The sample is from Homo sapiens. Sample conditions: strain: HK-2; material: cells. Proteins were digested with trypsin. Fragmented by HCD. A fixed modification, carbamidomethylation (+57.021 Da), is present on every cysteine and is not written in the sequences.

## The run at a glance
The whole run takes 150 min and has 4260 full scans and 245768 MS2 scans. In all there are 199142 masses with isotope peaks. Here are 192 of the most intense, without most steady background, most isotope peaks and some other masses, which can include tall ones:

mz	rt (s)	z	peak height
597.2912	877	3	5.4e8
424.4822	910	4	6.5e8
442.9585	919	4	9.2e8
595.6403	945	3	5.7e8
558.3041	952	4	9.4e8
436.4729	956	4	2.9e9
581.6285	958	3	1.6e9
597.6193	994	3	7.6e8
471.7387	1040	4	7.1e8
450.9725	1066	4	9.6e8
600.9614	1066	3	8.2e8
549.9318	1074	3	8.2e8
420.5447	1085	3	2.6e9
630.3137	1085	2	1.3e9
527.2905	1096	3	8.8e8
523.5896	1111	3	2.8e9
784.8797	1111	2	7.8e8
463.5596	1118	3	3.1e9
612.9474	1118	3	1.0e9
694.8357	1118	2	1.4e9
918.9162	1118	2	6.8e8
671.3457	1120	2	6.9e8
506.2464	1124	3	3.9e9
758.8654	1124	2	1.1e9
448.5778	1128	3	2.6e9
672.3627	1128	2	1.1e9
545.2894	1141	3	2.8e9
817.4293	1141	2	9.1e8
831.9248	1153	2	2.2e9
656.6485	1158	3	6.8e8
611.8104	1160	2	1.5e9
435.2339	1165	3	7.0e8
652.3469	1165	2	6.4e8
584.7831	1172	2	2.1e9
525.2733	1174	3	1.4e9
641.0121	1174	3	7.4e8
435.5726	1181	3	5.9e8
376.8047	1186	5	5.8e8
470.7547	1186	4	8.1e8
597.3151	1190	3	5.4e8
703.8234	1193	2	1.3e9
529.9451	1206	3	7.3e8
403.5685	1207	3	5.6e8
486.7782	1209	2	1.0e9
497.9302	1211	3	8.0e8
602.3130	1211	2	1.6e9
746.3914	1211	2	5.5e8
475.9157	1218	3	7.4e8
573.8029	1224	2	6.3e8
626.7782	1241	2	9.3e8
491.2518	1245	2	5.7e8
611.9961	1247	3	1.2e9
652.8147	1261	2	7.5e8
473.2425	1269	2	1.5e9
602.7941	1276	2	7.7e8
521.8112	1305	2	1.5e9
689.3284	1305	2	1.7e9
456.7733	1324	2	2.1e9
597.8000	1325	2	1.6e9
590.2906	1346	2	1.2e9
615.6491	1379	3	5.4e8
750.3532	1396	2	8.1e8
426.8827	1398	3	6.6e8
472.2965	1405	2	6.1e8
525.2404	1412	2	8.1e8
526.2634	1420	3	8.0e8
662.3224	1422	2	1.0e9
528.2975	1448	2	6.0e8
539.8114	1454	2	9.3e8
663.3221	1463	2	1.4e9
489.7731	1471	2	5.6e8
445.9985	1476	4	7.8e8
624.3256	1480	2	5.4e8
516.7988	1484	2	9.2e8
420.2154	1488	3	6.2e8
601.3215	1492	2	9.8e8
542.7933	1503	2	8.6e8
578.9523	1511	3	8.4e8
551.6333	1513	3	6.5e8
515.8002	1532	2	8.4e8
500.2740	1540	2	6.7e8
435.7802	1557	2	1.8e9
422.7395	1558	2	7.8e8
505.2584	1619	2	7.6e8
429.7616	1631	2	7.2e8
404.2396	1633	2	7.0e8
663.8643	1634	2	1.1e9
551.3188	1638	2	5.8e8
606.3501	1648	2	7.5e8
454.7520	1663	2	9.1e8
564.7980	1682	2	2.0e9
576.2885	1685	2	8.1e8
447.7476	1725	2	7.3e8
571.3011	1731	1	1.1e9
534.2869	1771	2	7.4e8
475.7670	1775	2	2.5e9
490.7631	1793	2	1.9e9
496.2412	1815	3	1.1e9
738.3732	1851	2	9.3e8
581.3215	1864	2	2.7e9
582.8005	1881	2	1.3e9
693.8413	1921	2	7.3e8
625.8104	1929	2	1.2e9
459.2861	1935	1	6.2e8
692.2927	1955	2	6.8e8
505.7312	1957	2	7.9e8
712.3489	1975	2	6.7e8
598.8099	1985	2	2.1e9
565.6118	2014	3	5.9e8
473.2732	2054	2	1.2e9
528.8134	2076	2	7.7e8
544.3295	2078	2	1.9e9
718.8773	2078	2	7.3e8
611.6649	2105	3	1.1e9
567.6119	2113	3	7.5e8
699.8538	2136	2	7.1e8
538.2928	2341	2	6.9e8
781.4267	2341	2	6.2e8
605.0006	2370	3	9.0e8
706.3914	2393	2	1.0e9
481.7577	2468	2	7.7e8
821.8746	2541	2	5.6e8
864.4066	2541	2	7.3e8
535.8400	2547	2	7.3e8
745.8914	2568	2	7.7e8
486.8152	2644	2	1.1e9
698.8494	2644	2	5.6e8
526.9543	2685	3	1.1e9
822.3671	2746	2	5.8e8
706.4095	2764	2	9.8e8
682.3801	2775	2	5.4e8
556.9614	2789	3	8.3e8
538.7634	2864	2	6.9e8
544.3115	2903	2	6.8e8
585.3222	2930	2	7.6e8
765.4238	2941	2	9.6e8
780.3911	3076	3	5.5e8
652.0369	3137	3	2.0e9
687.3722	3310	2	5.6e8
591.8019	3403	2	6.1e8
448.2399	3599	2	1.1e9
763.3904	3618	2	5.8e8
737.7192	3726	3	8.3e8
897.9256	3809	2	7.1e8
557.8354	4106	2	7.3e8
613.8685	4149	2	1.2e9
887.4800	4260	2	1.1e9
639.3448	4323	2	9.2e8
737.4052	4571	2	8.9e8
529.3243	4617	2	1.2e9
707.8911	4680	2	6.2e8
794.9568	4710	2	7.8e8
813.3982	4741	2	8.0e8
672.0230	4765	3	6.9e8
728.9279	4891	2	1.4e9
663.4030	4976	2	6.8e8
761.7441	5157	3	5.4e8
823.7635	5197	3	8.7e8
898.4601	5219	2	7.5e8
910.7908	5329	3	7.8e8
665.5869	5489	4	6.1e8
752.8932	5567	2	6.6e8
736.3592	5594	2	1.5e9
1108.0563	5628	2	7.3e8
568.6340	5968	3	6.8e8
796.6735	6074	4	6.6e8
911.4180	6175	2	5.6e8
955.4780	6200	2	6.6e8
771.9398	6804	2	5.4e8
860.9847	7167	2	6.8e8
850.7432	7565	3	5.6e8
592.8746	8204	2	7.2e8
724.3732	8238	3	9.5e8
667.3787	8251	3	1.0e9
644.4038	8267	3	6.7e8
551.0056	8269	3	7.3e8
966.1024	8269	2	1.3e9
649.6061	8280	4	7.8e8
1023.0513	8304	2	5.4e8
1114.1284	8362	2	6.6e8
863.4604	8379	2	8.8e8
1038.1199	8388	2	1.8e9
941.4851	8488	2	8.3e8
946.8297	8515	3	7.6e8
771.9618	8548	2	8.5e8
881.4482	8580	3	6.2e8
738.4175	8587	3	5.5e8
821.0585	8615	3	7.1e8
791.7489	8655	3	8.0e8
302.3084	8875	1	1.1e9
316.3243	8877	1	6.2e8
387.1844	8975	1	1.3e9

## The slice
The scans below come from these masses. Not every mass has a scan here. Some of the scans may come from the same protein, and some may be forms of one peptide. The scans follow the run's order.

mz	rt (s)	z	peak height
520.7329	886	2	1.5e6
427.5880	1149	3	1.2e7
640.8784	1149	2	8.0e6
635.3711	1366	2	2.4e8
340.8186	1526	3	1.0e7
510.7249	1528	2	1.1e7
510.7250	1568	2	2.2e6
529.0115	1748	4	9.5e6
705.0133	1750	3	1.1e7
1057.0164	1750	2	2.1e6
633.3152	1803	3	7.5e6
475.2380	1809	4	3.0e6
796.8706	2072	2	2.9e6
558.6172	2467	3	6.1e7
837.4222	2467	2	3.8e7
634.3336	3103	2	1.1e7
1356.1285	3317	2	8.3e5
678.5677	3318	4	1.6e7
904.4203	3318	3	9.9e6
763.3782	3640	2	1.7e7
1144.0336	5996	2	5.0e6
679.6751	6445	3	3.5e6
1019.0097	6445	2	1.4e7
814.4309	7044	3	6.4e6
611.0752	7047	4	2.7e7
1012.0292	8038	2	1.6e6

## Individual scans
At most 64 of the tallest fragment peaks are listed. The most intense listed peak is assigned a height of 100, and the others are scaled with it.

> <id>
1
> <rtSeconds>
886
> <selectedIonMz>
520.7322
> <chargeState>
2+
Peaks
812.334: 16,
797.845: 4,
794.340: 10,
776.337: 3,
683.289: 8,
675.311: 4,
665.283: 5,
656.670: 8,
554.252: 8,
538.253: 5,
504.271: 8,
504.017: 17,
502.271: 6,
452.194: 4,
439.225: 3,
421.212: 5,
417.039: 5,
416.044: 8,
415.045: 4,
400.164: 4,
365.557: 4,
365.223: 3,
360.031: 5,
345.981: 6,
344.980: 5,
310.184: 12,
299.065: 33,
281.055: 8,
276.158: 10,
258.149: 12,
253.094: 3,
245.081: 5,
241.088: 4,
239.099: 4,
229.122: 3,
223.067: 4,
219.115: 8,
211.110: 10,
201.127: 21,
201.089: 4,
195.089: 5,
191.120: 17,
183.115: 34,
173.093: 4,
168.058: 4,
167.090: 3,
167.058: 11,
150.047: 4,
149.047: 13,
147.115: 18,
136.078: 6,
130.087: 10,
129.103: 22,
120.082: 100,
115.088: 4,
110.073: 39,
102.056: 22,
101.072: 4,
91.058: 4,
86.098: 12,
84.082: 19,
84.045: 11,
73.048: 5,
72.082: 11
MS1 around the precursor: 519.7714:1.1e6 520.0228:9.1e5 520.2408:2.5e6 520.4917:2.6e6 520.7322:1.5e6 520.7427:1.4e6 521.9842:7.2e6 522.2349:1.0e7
Fragment ions: {"Imm-V": 72.082, "Imm-E-H2O": 84.045, "Imm-K-NH3": 84.082, "a1": 102.056, "y1-H2O": 129.103, "y1-NH3": 130.087, "Imm-Y": 136.078, "y1": 147.115, "a2": 201.127, "b2-H2O": 211.110, "b2": 229.122, "y2": 310.184, "y3-H2O": 421.212, "y3": 439.225, "y4": 554.252, "y5-H2O": 665.283, "y5": 683.289, "y6-H2O": 794.340, "y6": 812.334}
Best hit: EVEEDEYK (confidence 99%)

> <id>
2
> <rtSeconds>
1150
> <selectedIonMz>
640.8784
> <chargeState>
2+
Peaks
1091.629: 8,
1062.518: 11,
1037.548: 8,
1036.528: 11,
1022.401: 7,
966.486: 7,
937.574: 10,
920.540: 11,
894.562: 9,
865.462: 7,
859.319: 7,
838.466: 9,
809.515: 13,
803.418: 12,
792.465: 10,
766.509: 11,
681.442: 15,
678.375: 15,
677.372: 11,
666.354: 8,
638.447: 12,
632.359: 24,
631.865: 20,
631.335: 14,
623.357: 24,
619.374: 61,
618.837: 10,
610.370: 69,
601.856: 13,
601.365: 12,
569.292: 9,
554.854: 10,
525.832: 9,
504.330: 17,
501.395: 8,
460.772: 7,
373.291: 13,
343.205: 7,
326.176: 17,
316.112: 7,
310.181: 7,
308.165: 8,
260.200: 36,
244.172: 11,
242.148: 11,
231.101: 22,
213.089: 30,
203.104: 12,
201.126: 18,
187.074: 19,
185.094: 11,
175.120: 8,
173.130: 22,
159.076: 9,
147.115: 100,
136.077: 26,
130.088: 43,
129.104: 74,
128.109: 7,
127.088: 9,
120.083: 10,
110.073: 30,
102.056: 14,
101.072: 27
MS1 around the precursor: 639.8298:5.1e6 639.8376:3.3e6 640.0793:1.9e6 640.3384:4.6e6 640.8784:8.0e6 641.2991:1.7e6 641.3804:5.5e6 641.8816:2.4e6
Fragment ions: {"Imm-Q": 101.072, "a1": 102.056, "Imm-H": 110.073, "y1-H2O": 129.104, "y1-NH3": 130.088, "y1": 147.115, "a2": 203.104, "b2-H2O": 213.089, "b2": 231.101, "y2": 260.200, "b3-H2O": 326.176, "internal TLQ": 343.205, "y3": 373.291, "y7-NH3^2": 460.772, "y8^2": 525.832, "precursor-H2O^2": 631.865, "precursor-NH3^2": 632.359, "y5": 681.442, "y6": 809.515, "y7-NH3": 920.540, "y7": 937.574}
Best hit: ETLQQHK(carb)LLK (confidence 90%)

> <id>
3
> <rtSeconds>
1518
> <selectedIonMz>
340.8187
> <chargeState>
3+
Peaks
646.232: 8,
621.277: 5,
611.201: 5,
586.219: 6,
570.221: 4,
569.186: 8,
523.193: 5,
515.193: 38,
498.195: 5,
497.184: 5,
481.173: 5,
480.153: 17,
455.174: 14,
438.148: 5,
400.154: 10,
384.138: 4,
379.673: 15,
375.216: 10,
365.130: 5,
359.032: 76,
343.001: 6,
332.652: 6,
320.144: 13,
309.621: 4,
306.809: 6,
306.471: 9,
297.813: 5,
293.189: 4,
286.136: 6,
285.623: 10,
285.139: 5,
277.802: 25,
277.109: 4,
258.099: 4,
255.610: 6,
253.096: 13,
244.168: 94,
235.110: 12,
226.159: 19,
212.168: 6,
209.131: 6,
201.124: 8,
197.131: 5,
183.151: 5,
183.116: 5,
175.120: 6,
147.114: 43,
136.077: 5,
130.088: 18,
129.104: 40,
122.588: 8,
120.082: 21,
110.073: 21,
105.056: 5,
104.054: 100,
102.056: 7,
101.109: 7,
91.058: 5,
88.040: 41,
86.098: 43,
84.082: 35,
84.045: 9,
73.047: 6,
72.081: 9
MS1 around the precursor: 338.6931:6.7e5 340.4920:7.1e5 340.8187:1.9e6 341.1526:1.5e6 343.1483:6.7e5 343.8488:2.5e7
Fragment ions: {"Imm-K-NH3": 84.082, "a1": 88.040, "Imm-K": 101.109, "Imm-M": 104.054, "Imm-M 13C": 105.056, "Imm-H": 110.073, "Imm-F": 120.082, "y2^2": 122.588, "y1-H2O": 129.104, "y1-NH3": 130.088, "y1": 147.114, "a2": 235.110, "y2": 244.168, "internal HD": 253.096, "b4^2": 258.099, "internal FH": 285.139, "y3": 375.216, "y6^2": 379.673, "internal HDM": 384.138, "b4-H2O": 497.184, "b4": 515.193, "y5": 621.277, "b5": 646.232}
Best hit: DFHDMMPK (confidence 99%)

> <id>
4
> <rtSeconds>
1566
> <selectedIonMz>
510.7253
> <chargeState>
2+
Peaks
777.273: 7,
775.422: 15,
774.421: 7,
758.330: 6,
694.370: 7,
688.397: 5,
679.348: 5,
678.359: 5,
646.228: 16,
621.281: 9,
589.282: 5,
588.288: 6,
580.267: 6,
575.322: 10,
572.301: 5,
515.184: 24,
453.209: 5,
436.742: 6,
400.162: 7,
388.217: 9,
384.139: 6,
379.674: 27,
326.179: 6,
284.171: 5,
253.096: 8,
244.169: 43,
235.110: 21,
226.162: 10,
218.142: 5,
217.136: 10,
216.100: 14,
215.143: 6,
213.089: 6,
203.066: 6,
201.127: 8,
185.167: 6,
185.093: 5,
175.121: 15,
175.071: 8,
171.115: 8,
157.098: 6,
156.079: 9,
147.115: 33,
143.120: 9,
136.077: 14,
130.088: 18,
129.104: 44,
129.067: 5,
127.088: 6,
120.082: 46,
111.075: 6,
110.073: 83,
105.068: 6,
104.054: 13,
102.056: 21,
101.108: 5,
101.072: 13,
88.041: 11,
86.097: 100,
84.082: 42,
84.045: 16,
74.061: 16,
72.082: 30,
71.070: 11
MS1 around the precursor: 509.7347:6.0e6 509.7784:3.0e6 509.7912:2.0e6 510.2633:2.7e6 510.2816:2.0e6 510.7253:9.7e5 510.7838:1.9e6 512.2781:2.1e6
The same neutral mass as scan 3, at another charge. Shared peaks include scan 3's b4, b5, y1, y2, y5 and y6^2.
Fragment ions: {"Imm-K-NH3": 84.082, "a1": 88.041, "Imm-K": 101.108, "Imm-M": 104.054, "Imm-H": 110.073, "Imm-H 13C": 111.075, "Imm-F": 120.082, "y1-H2O": 129.104, "y1-NH3": 130.088, "y1": 147.115, "a2": 235.110, "y2": 244.169, "y6^2": 379.674, "internal HDM": 384.139, "b3": 400.162, "y7^2": 453.209, "b4": 515.184, "y5": 621.281, "b5": 646.228, "y6": 758.330, "b6": 777.273}
Best hit: DFHDMMPK (confidence 99%)

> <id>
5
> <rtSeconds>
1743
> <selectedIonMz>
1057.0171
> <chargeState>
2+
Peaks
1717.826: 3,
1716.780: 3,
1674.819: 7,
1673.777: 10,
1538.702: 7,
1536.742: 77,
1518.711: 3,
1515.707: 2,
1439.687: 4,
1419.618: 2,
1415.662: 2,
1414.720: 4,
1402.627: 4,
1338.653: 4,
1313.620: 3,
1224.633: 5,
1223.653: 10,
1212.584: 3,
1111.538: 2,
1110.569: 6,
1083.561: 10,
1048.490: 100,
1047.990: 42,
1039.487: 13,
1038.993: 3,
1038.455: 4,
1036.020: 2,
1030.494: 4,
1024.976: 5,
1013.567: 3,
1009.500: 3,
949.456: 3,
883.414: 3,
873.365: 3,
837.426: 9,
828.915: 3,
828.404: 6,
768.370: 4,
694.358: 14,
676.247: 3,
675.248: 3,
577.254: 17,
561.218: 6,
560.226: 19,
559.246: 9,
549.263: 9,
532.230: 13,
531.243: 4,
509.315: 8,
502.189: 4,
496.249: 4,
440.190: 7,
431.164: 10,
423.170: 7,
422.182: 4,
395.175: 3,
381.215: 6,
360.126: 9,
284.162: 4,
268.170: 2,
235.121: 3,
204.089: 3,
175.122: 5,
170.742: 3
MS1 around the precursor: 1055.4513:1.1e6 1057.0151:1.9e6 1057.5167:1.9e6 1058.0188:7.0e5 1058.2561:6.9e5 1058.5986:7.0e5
Fragment ions: {"y1": 175.122, "internal HP": 235.121, "b4-H2O": 422.182, "b4-NH3": 423.170, "b4": 440.190, "y4-NH3": 549.263, "b5-H2O": 559.246, "b5-NH3": 560.226, "b5": 577.254, "y5": 694.358, "y14-H2O^2": 828.404, "y14^2": 837.426, "b8-NH3": 873.365, "y16^2": 949.456, "y8": 1009.500, "precursor-H2O^2": 1047.990, "precursor-NH3^2": 1048.490, "y11": 1338.653, "b13-NH3": 1402.627, "y12": 1439.687, "y13": 1536.742}
Best hit: QSSHHPTDITSLDQYVER (confidence 90%)

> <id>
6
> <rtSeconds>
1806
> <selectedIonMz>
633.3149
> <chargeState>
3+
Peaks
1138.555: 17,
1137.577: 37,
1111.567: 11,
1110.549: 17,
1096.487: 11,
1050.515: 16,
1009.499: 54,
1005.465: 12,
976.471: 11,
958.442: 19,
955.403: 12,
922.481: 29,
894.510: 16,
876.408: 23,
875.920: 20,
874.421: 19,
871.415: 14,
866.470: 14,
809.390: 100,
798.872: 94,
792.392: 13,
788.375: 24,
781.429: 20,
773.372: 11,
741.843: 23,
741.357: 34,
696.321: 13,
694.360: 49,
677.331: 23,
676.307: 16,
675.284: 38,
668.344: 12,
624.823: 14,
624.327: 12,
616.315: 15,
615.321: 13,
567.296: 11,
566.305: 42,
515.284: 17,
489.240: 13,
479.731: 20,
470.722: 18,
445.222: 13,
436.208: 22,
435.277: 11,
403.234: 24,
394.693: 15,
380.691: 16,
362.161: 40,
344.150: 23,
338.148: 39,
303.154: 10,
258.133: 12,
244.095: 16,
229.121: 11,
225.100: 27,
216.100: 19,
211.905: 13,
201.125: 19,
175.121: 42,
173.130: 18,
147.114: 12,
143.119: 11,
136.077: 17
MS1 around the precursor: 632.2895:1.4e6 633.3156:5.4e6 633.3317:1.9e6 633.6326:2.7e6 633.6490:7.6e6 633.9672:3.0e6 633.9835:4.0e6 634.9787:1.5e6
Against scan 5, this peptide measures about 215.10 Da lighter. Shared peaks include that scan's y1, y5 and y8. Moved by the same mass: that scan's b4 to 225.100 (b2 here), b5 to 362.161 (b3 here).
Fragment ions: {"Imm-Y": 136.077, "internal SL-CO": 173.130, "y1": 175.121, "internal SL": 201.125, "internal DQ-CO": 216.100, "b2": 225.100, "internal DI": 229.121, "internal DQ": 244.095, "b6^2": 338.148, "b3-H2O": 344.150, "b3": 362.161, "b7^2": 394.693, "y3": 403.234, "b8-H2O^2": 436.208, "b8^2": 445.222, "b9-H2O^2": 479.731, "y4": 566.305, "b6": 675.284, "y5-NH3": 677.331, "y5": 694.360, "b7": 788.375, "y6": 809.390, "b8-H2O": 871.415, "y7": 922.481, "b9-H2O": 958.442, "b9": 976.471, "y8": 1009.499, "y9": 1110.549}
Best hit: SHHPTDITSLDQYVER (confidence 99%)

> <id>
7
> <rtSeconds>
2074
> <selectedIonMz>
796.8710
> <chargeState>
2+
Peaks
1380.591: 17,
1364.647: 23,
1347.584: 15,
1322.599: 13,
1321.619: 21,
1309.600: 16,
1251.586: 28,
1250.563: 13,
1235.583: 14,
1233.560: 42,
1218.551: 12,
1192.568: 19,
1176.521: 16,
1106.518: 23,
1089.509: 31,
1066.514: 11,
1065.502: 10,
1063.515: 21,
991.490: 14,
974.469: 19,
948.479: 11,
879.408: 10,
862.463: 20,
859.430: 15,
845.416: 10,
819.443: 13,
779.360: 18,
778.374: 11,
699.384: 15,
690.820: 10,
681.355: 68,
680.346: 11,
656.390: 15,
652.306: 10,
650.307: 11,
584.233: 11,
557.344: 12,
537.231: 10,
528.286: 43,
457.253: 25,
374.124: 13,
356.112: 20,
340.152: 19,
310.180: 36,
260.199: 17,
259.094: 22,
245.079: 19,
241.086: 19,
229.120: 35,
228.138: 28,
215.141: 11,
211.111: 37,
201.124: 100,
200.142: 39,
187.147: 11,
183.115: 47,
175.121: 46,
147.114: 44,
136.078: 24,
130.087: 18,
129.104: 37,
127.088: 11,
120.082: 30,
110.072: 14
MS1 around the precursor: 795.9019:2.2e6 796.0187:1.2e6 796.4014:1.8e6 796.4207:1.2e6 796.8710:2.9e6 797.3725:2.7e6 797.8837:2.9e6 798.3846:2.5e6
Against scan 1, this peptide measures about 552.28 Da heavier. The peaks in common include that scan's b2, y1 and y2. Moved by the same mass: scan 1's y3 to 991.490 (y7 here), y4 to 1106.518 (y8 here), y5 to 1235.583 (y9 here).
Fragment ions: {"Imm-F": 120.082, "y1-H2O": 129.104, "y1-NH3": 130.087, "Imm-Y": 136.078, "y1": 147.114, "a2": 201.124, "b2-H2O": 211.111, "b2": 229.120, "y2": 310.180, "b3-H2O": 340.152, "internal EED-H2O": 356.112, "internal EED": 374.124, "y3": 457.253, "y4": 528.286, "b5-H2O": 584.233, "y5": 699.384, "y6-NH3": 845.416, "y6": 862.463, "y7-NH3": 974.469, "y7": 991.490, "y8-NH3": 1089.509, "y8": 1106.518, "y9-NH3": 1218.551, "y9": 1235.583, "y10-NH3": 1347.584}
Best hit: EVEEDEYK(carb)AFYK (confidence 90%)

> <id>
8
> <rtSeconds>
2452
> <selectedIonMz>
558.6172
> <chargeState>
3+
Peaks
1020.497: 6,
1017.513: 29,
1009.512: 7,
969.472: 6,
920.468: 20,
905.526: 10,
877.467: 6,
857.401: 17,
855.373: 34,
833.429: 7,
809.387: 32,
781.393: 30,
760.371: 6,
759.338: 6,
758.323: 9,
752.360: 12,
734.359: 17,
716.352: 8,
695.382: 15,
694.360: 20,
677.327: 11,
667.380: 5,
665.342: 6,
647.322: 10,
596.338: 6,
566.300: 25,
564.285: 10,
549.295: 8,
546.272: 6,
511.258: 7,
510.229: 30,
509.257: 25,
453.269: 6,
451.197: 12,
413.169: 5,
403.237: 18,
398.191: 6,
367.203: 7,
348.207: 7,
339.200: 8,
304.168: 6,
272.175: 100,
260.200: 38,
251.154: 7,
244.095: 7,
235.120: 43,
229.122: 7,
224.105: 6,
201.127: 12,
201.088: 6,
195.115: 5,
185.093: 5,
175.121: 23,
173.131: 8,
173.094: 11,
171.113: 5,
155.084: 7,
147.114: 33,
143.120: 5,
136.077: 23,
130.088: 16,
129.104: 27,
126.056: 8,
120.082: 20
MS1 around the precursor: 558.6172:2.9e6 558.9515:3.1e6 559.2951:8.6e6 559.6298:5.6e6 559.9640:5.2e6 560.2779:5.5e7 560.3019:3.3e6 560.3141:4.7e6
Relative to scan 6, the neutral mass is about 224.09 Da lighter. Recurring here: scan 6's y1, y3, y4, y5, y6 and y8. Shifted by that mass: scan 6's b6 to 451.197 (b4 here), b7 to 564.285 (b5 here).
Fragment ions: {"Imm-Y": 136.077, "y1": 175.121, "b2": 235.120, "y2": 304.168, "y3": 403.237, "b4": 451.197, "b5-H2O": 546.272, "b5": 564.285, "y4": 566.300, "b6-H2O": 647.322, "b6": 665.342, "y5-NH3": 677.327, "y5": 694.360, "b7-H2O": 734.359, "b7": 752.360, "y13-NH3^2": 760.371, "y6": 809.387, "y8": 1009.512}
Best hit: HPTDITSLDQYVER (confidence 99%)

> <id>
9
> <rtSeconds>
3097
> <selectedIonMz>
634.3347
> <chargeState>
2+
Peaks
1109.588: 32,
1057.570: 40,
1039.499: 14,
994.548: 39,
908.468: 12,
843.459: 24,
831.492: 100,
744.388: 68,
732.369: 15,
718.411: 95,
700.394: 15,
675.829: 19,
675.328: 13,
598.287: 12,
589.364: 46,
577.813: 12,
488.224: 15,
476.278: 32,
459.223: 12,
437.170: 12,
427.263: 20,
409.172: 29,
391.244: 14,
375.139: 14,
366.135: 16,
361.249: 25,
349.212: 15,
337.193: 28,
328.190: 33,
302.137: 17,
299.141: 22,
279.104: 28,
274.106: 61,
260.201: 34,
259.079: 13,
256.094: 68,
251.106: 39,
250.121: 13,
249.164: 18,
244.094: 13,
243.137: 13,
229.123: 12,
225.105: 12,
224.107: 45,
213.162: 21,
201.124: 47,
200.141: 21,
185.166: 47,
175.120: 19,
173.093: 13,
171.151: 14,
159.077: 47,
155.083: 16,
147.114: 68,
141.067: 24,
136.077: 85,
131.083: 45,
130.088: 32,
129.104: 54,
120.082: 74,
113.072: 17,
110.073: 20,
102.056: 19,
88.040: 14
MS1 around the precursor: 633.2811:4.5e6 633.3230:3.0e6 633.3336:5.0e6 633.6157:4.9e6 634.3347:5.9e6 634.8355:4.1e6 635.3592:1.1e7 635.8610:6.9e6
Fragment ions: {"Imm-D": 88.040, "Imm-E": 102.056, "y1-H2O": 129.104, "y1-NH3": 130.088, "a2": 131.083, "Imm-Y": 136.077, "b2-H2O": 141.067, "y1": 147.114, "b2": 159.077, "internal LD-CO": 201.124, "internal LD": 229.123, "internal LE": 243.137, "b3-H2O": 256.094, "y2": 260.201, "b3": 274.106, "y3": 361.249, "internal SDY": 366.135, "b4": 437.170, "y4": 476.278, "y5": 589.364, "y6-H2O": 700.394, "y6": 718.411, "y7": 831.492, "y8": 994.548, "y9": 1109.588}
Best hit: ASDYLELDTIK (confidence 99%)

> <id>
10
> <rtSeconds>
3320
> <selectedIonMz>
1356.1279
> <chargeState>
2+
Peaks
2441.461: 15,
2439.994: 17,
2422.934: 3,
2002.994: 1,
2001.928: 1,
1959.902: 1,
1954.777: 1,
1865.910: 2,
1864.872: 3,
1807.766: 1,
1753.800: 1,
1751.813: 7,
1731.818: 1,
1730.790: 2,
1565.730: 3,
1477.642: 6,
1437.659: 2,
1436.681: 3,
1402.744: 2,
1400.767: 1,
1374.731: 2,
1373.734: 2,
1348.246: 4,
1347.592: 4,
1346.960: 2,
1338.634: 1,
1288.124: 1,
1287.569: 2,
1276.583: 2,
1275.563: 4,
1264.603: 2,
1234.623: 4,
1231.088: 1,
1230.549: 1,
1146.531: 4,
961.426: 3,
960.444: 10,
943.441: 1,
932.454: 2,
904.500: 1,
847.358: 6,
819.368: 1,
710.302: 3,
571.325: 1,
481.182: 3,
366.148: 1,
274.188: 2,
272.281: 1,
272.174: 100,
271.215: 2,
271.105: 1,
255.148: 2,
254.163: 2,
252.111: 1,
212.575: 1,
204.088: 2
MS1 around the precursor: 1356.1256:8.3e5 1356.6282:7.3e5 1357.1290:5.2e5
Fragment ions: {"b2": 252.111, "y2-H2O": 254.163, "y2-NH3": 255.148, "y2": 272.174, "b3": 366.148, "b4": 481.182, "y5": 571.325, "b6": 710.302, "b7": 847.358, "y8": 904.500, "b8": 960.444, "b9": 1146.531, "y21^2": 1230.549, "y11": 1234.623, "b10": 1275.563, "y22^2": 1287.569, "precursor-NH3^2": 1347.592, "y13": 1436.681, "b12": 1477.642, "y14": 1565.730, "y15": 1751.813, "b15": 1807.766, "y16": 1864.872, "b16": 1954.777, "y17": 2001.928}
Best hit: HNNDTQHIWESDSNEFSVIADPR (confidence 99%)

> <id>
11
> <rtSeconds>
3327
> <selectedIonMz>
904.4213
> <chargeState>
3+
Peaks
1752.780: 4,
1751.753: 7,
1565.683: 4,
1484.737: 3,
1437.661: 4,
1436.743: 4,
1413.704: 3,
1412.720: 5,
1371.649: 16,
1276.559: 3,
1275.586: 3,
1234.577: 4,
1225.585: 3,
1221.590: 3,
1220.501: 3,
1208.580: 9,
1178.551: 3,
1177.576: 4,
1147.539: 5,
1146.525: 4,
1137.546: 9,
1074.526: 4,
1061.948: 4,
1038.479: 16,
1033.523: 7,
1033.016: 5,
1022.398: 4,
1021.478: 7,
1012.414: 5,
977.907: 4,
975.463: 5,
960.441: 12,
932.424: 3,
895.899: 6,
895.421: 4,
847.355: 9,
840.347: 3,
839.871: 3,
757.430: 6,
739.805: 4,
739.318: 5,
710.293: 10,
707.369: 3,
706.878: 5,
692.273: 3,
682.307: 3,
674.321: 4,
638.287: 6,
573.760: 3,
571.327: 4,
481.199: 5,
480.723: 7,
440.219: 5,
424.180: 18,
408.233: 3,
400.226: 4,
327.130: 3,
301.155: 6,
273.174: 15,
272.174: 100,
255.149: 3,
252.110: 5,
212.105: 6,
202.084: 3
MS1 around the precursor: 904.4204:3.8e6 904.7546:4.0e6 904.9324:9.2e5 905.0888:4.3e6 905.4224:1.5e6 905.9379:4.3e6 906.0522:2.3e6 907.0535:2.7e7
The same neutral mass as scan 10, at another charge and at about the same time. The peaks in common include scan 10's b2, b6, b7, b8, b9, b10, y2 and y5.
Fragment ions: {"internal SN": 202.084, "b2": 252.110, "y2-NH3": 255.149, "y2": 272.174, "b7^2": 424.180, "b8^2": 480.723, "y5": 571.327, "b9^2": 573.760, "b10^2": 638.287, "b6-H2O": 692.273, "b6": 710.293, "b12^2": 739.318, "y7": 757.430, "b7": 847.355, "b8": 960.441, "b16^2": 977.907, "b17-H2O^2": 1012.414, "y9": 1033.523, "b18-H2O^2": 1061.948, "b9": 1146.525, "b10": 1275.586}
Best hit: HNNDTQHIWESDSNEFSVIADPR (confidence 99%)

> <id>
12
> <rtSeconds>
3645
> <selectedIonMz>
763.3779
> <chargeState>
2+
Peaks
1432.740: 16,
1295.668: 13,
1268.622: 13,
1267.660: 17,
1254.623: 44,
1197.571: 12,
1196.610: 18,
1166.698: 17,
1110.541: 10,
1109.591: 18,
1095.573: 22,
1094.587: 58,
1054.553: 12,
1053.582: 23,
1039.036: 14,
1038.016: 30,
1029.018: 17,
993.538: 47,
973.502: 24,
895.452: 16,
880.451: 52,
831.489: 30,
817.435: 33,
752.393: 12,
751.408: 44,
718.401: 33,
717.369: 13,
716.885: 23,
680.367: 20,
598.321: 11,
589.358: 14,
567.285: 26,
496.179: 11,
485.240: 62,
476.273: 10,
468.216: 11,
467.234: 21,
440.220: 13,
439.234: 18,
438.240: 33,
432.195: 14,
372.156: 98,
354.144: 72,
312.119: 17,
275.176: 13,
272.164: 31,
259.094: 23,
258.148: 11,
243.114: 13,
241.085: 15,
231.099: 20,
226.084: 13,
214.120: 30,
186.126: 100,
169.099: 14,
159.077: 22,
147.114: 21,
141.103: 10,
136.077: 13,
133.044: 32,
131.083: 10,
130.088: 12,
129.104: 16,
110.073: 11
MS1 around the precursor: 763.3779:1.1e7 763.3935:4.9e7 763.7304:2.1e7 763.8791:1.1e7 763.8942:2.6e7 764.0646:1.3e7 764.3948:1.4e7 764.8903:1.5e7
Relative to scan 9, the neutral mass is about 258.09 Da heavier. Shared peaks include that scan's y1, y4, y5, y6, y7 and y9.
Fragment ions: {"y1-H2O": 129.104, "y1-NH3": 130.088, "Imm-Y": 136.077, "y1": 147.114, "a2": 231.099, "b2-H2O": 241.085, "b2": 259.094, "b3-H2O": 312.119, "y4": 476.273, "y5": 589.358, "y6": 718.401, "y7": 831.489, "y9": 1109.591, "y10": 1196.610, "y11": 1267.660}
Best hit: EEASDYLELDTIK (confidence 99%)

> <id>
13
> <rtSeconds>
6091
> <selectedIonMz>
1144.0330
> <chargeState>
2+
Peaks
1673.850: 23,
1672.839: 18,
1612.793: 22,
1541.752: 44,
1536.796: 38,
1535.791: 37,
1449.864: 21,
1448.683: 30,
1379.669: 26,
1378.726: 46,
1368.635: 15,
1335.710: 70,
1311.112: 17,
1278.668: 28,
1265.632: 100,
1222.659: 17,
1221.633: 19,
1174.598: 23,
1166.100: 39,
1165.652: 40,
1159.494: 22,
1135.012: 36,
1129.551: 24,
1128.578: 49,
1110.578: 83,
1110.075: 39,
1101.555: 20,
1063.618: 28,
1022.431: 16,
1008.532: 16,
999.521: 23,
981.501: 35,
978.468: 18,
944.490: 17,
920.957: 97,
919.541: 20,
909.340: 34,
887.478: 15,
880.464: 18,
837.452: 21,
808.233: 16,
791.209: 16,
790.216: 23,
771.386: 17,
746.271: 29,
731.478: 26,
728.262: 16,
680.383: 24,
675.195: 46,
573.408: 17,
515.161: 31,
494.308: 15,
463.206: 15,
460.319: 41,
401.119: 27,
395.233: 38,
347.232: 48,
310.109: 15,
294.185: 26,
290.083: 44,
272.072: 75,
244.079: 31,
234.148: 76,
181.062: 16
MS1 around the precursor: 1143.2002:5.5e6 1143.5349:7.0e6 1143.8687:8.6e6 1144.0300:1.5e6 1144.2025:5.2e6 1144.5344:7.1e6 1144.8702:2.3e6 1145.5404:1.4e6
Fragment ions: {"y2": 294.185, "y3": 395.233, "internal PMAY": 463.206, "y4": 494.308, "b7-H2O": 728.262, "b7": 746.271, "y13^2": 771.386, "y8": 880.464, "b8": 909.340, "y16^2": 920.957, "y17^2": 978.468, "y9": 981.501, "b9": 1022.431, "y10-H2O": 1110.578, "y10": 1128.578, "precursor-H2O^2": 1135.012, "b10": 1159.494, "y11": 1265.632, "y12": 1378.726, "y13": 1541.752, "y14": 1612.793}
Best hit: ESDDPMAYIHFTAEGEVTFK (confidence 99%)

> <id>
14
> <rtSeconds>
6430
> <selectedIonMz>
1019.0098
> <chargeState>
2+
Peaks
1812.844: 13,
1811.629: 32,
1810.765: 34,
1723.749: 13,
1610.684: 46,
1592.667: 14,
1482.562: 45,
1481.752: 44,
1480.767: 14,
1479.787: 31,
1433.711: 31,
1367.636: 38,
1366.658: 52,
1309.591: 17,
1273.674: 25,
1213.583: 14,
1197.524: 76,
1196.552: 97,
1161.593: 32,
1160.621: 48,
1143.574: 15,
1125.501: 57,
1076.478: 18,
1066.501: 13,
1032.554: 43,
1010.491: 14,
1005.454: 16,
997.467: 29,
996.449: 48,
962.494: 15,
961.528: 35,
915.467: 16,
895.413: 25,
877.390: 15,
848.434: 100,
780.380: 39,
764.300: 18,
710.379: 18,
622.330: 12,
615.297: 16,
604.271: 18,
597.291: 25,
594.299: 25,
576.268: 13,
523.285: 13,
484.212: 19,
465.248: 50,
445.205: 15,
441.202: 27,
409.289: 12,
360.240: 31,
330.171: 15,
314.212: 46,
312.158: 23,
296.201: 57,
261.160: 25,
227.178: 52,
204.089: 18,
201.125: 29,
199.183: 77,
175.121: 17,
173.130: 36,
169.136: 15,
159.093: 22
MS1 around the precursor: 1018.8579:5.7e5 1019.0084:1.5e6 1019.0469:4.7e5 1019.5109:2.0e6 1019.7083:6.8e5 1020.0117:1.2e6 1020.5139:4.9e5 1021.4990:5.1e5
Fragment ions: {"a2": 169.136, "y1": 175.121, "b3": 312.158, "y3": 360.240, "b4": 441.202, "a5": 576.268, "b5": 604.271, "y5": 622.330, "b6": 764.300, "y7": 848.434, "b7": 877.390, "y8": 961.528, "b8": 1005.454, "precursor-NH3^2": 1010.491, "y9": 1032.554, "b9": 1076.478, "y10-NH3": 1143.574, "y10": 1160.621, "y11": 1273.674, "y12": 1433.711}
Best hit: PVDEYCIQALPEFDGKR (confidence 99%)

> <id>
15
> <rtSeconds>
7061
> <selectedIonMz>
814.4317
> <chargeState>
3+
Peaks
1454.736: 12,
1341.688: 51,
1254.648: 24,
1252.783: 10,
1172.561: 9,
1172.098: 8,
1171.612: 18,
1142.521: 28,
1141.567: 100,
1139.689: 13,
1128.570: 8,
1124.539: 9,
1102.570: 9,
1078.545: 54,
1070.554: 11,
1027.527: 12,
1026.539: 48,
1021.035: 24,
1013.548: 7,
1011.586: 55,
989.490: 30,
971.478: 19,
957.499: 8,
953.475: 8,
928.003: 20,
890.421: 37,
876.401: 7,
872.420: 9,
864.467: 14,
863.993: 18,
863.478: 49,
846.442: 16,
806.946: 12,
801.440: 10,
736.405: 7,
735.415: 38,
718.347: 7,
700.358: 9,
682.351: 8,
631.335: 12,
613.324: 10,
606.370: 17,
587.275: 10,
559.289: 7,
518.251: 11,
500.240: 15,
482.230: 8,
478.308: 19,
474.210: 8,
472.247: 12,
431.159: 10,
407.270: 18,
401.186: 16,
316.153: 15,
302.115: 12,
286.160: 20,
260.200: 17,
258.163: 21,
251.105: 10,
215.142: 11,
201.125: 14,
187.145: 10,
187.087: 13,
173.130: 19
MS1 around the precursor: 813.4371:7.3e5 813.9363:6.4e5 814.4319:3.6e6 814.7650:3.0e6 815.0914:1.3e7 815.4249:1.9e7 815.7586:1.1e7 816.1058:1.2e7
Fragment ions: {"a2": 258.163, "b2": 286.160, "b3": 401.186, "internal DWE": 431.159, "b4": 587.275, "y6": 801.440, "y13^2": 806.946, "y14^2": 863.478, "y15^2": 928.003, "y8": 1011.586, "y16^2": 1021.035, "y17^2": 1078.545, "y9": 1139.689, "y18^2": 1171.612, "y10": 1252.783}
Best hit: VWDWELMNDIKPIWQRPSK (confidence 99%)

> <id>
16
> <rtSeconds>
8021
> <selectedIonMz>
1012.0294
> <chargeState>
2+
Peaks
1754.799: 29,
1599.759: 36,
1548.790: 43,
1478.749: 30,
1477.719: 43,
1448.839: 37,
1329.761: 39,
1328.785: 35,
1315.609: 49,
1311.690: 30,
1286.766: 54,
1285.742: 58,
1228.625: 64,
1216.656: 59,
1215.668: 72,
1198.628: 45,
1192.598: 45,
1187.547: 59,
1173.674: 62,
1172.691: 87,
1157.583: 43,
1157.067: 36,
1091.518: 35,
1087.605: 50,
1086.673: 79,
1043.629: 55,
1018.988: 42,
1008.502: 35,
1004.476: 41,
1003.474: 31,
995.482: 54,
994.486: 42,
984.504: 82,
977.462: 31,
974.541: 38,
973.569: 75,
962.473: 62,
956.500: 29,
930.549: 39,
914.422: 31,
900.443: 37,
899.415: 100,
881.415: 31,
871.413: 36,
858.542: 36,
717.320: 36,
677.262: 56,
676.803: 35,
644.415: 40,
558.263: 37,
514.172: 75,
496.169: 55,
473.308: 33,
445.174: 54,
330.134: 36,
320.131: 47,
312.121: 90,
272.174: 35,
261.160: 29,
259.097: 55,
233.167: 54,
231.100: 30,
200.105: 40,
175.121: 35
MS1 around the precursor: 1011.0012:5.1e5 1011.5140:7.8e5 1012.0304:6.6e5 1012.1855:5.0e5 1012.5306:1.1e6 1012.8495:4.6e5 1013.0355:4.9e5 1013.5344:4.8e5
Relative to scan 12, this peptide measures about 497.30 Da heavier. Shared peaks include scan 12's b2. Shifted by that mass: scan 12's y1 to 644.415 (y5 here), y4 to 973.569 (y8 here), y5 to 1086.673 (y9 here), y7 to 1328.785 (y11 here).
Fragment ions: {"a2": 231.100, "b2": 259.097, "b3-H2O": 312.121, "b3": 330.134, "y4": 473.308, "b5-H2O": 514.172, "y5": 644.415, "y7": 858.542, "y8": 973.569, "y9": 1086.673, "y11": 1328.785}
Best hit: EEASDYLELDTIK(carb)NLVK (confidence 65%); or EEASDYLELDTIKNLVK(carb) (confidence 20%)
These differ only in where the modification sits.

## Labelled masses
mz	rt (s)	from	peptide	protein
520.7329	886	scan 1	EVEEDEYK	HSP90B1
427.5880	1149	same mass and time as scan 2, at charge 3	ETLQQHK(carb)LLK	HSP90B1 (or a close relative)
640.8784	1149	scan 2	ETLQQHK(carb)LLK	HSP90B1 (or a close relative)
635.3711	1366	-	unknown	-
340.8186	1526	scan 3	DFHDMMPK	HSP90B1
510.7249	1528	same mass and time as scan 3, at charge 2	DFHDMMPK	HSP90B1
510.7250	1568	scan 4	DFHDMMPK	HSP90B1
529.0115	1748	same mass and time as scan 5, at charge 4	QSSHHPTDITSLDQYVER	HSP90B1
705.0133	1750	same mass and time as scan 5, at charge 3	QSSHHPTDITSLDQYVER	HSP90B1
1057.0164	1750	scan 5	QSSHHPTDITSLDQYVER	HSP90B1
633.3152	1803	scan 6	SHHPTDITSLDQYVER	HSP90B1
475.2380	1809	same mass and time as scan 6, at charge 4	SHHPTDITSLDQYVER	HSP90B1
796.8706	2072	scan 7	EVEEDEYK(carb)AFYK	HSP90B1
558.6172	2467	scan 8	HPTDITSLDQYVER	HSP90B1
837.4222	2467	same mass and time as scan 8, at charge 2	HPTDITSLDQYVER	HSP90B1
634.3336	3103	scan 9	ASDYLELDTIK	HSP90B1
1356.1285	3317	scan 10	HNNDTQHIWESDSNEFSVIADPR	HSP90B1
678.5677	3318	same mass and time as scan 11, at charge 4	HNNDTQHIWESDSNEFSVIADPR	HSP90B1
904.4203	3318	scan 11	HNNDTQHIWESDSNEFSVIADPR	HSP90B1
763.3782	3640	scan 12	EEASDYLELDTIK	HSP90B1
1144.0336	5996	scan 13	ESDDPMAYIHFTAEGEVTFK	HSP90B1
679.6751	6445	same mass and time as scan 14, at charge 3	PVDEYCIQALPEFDGKR	HSP90B1
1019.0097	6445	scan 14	PVDEYCIQALPEFDGKR	HSP90B1
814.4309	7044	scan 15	VWDWELMNDIKPIWQRPSK	HSP90B1
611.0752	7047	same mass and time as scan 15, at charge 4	VWDWELMNDIKPIWQRPSK	HSP90B1
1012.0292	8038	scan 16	EEASDYLELDTIK(carb)NLVK (site uncertain)	HSP90B1

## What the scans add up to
- Scans 1, 2, 3, 4, 5, 6, 7, 8, 9, 10, 11, 12, 13, 14, 15 and 16: 14 peptides of Endoplasmin (HSP90B1, P14625). These scans cover residues 215-237, 253-269, 330-360, 365-384, 421-428, 449-458, 513-530 and 571-587 of its 803 residues. 1 of the peptides could also come from a close relative.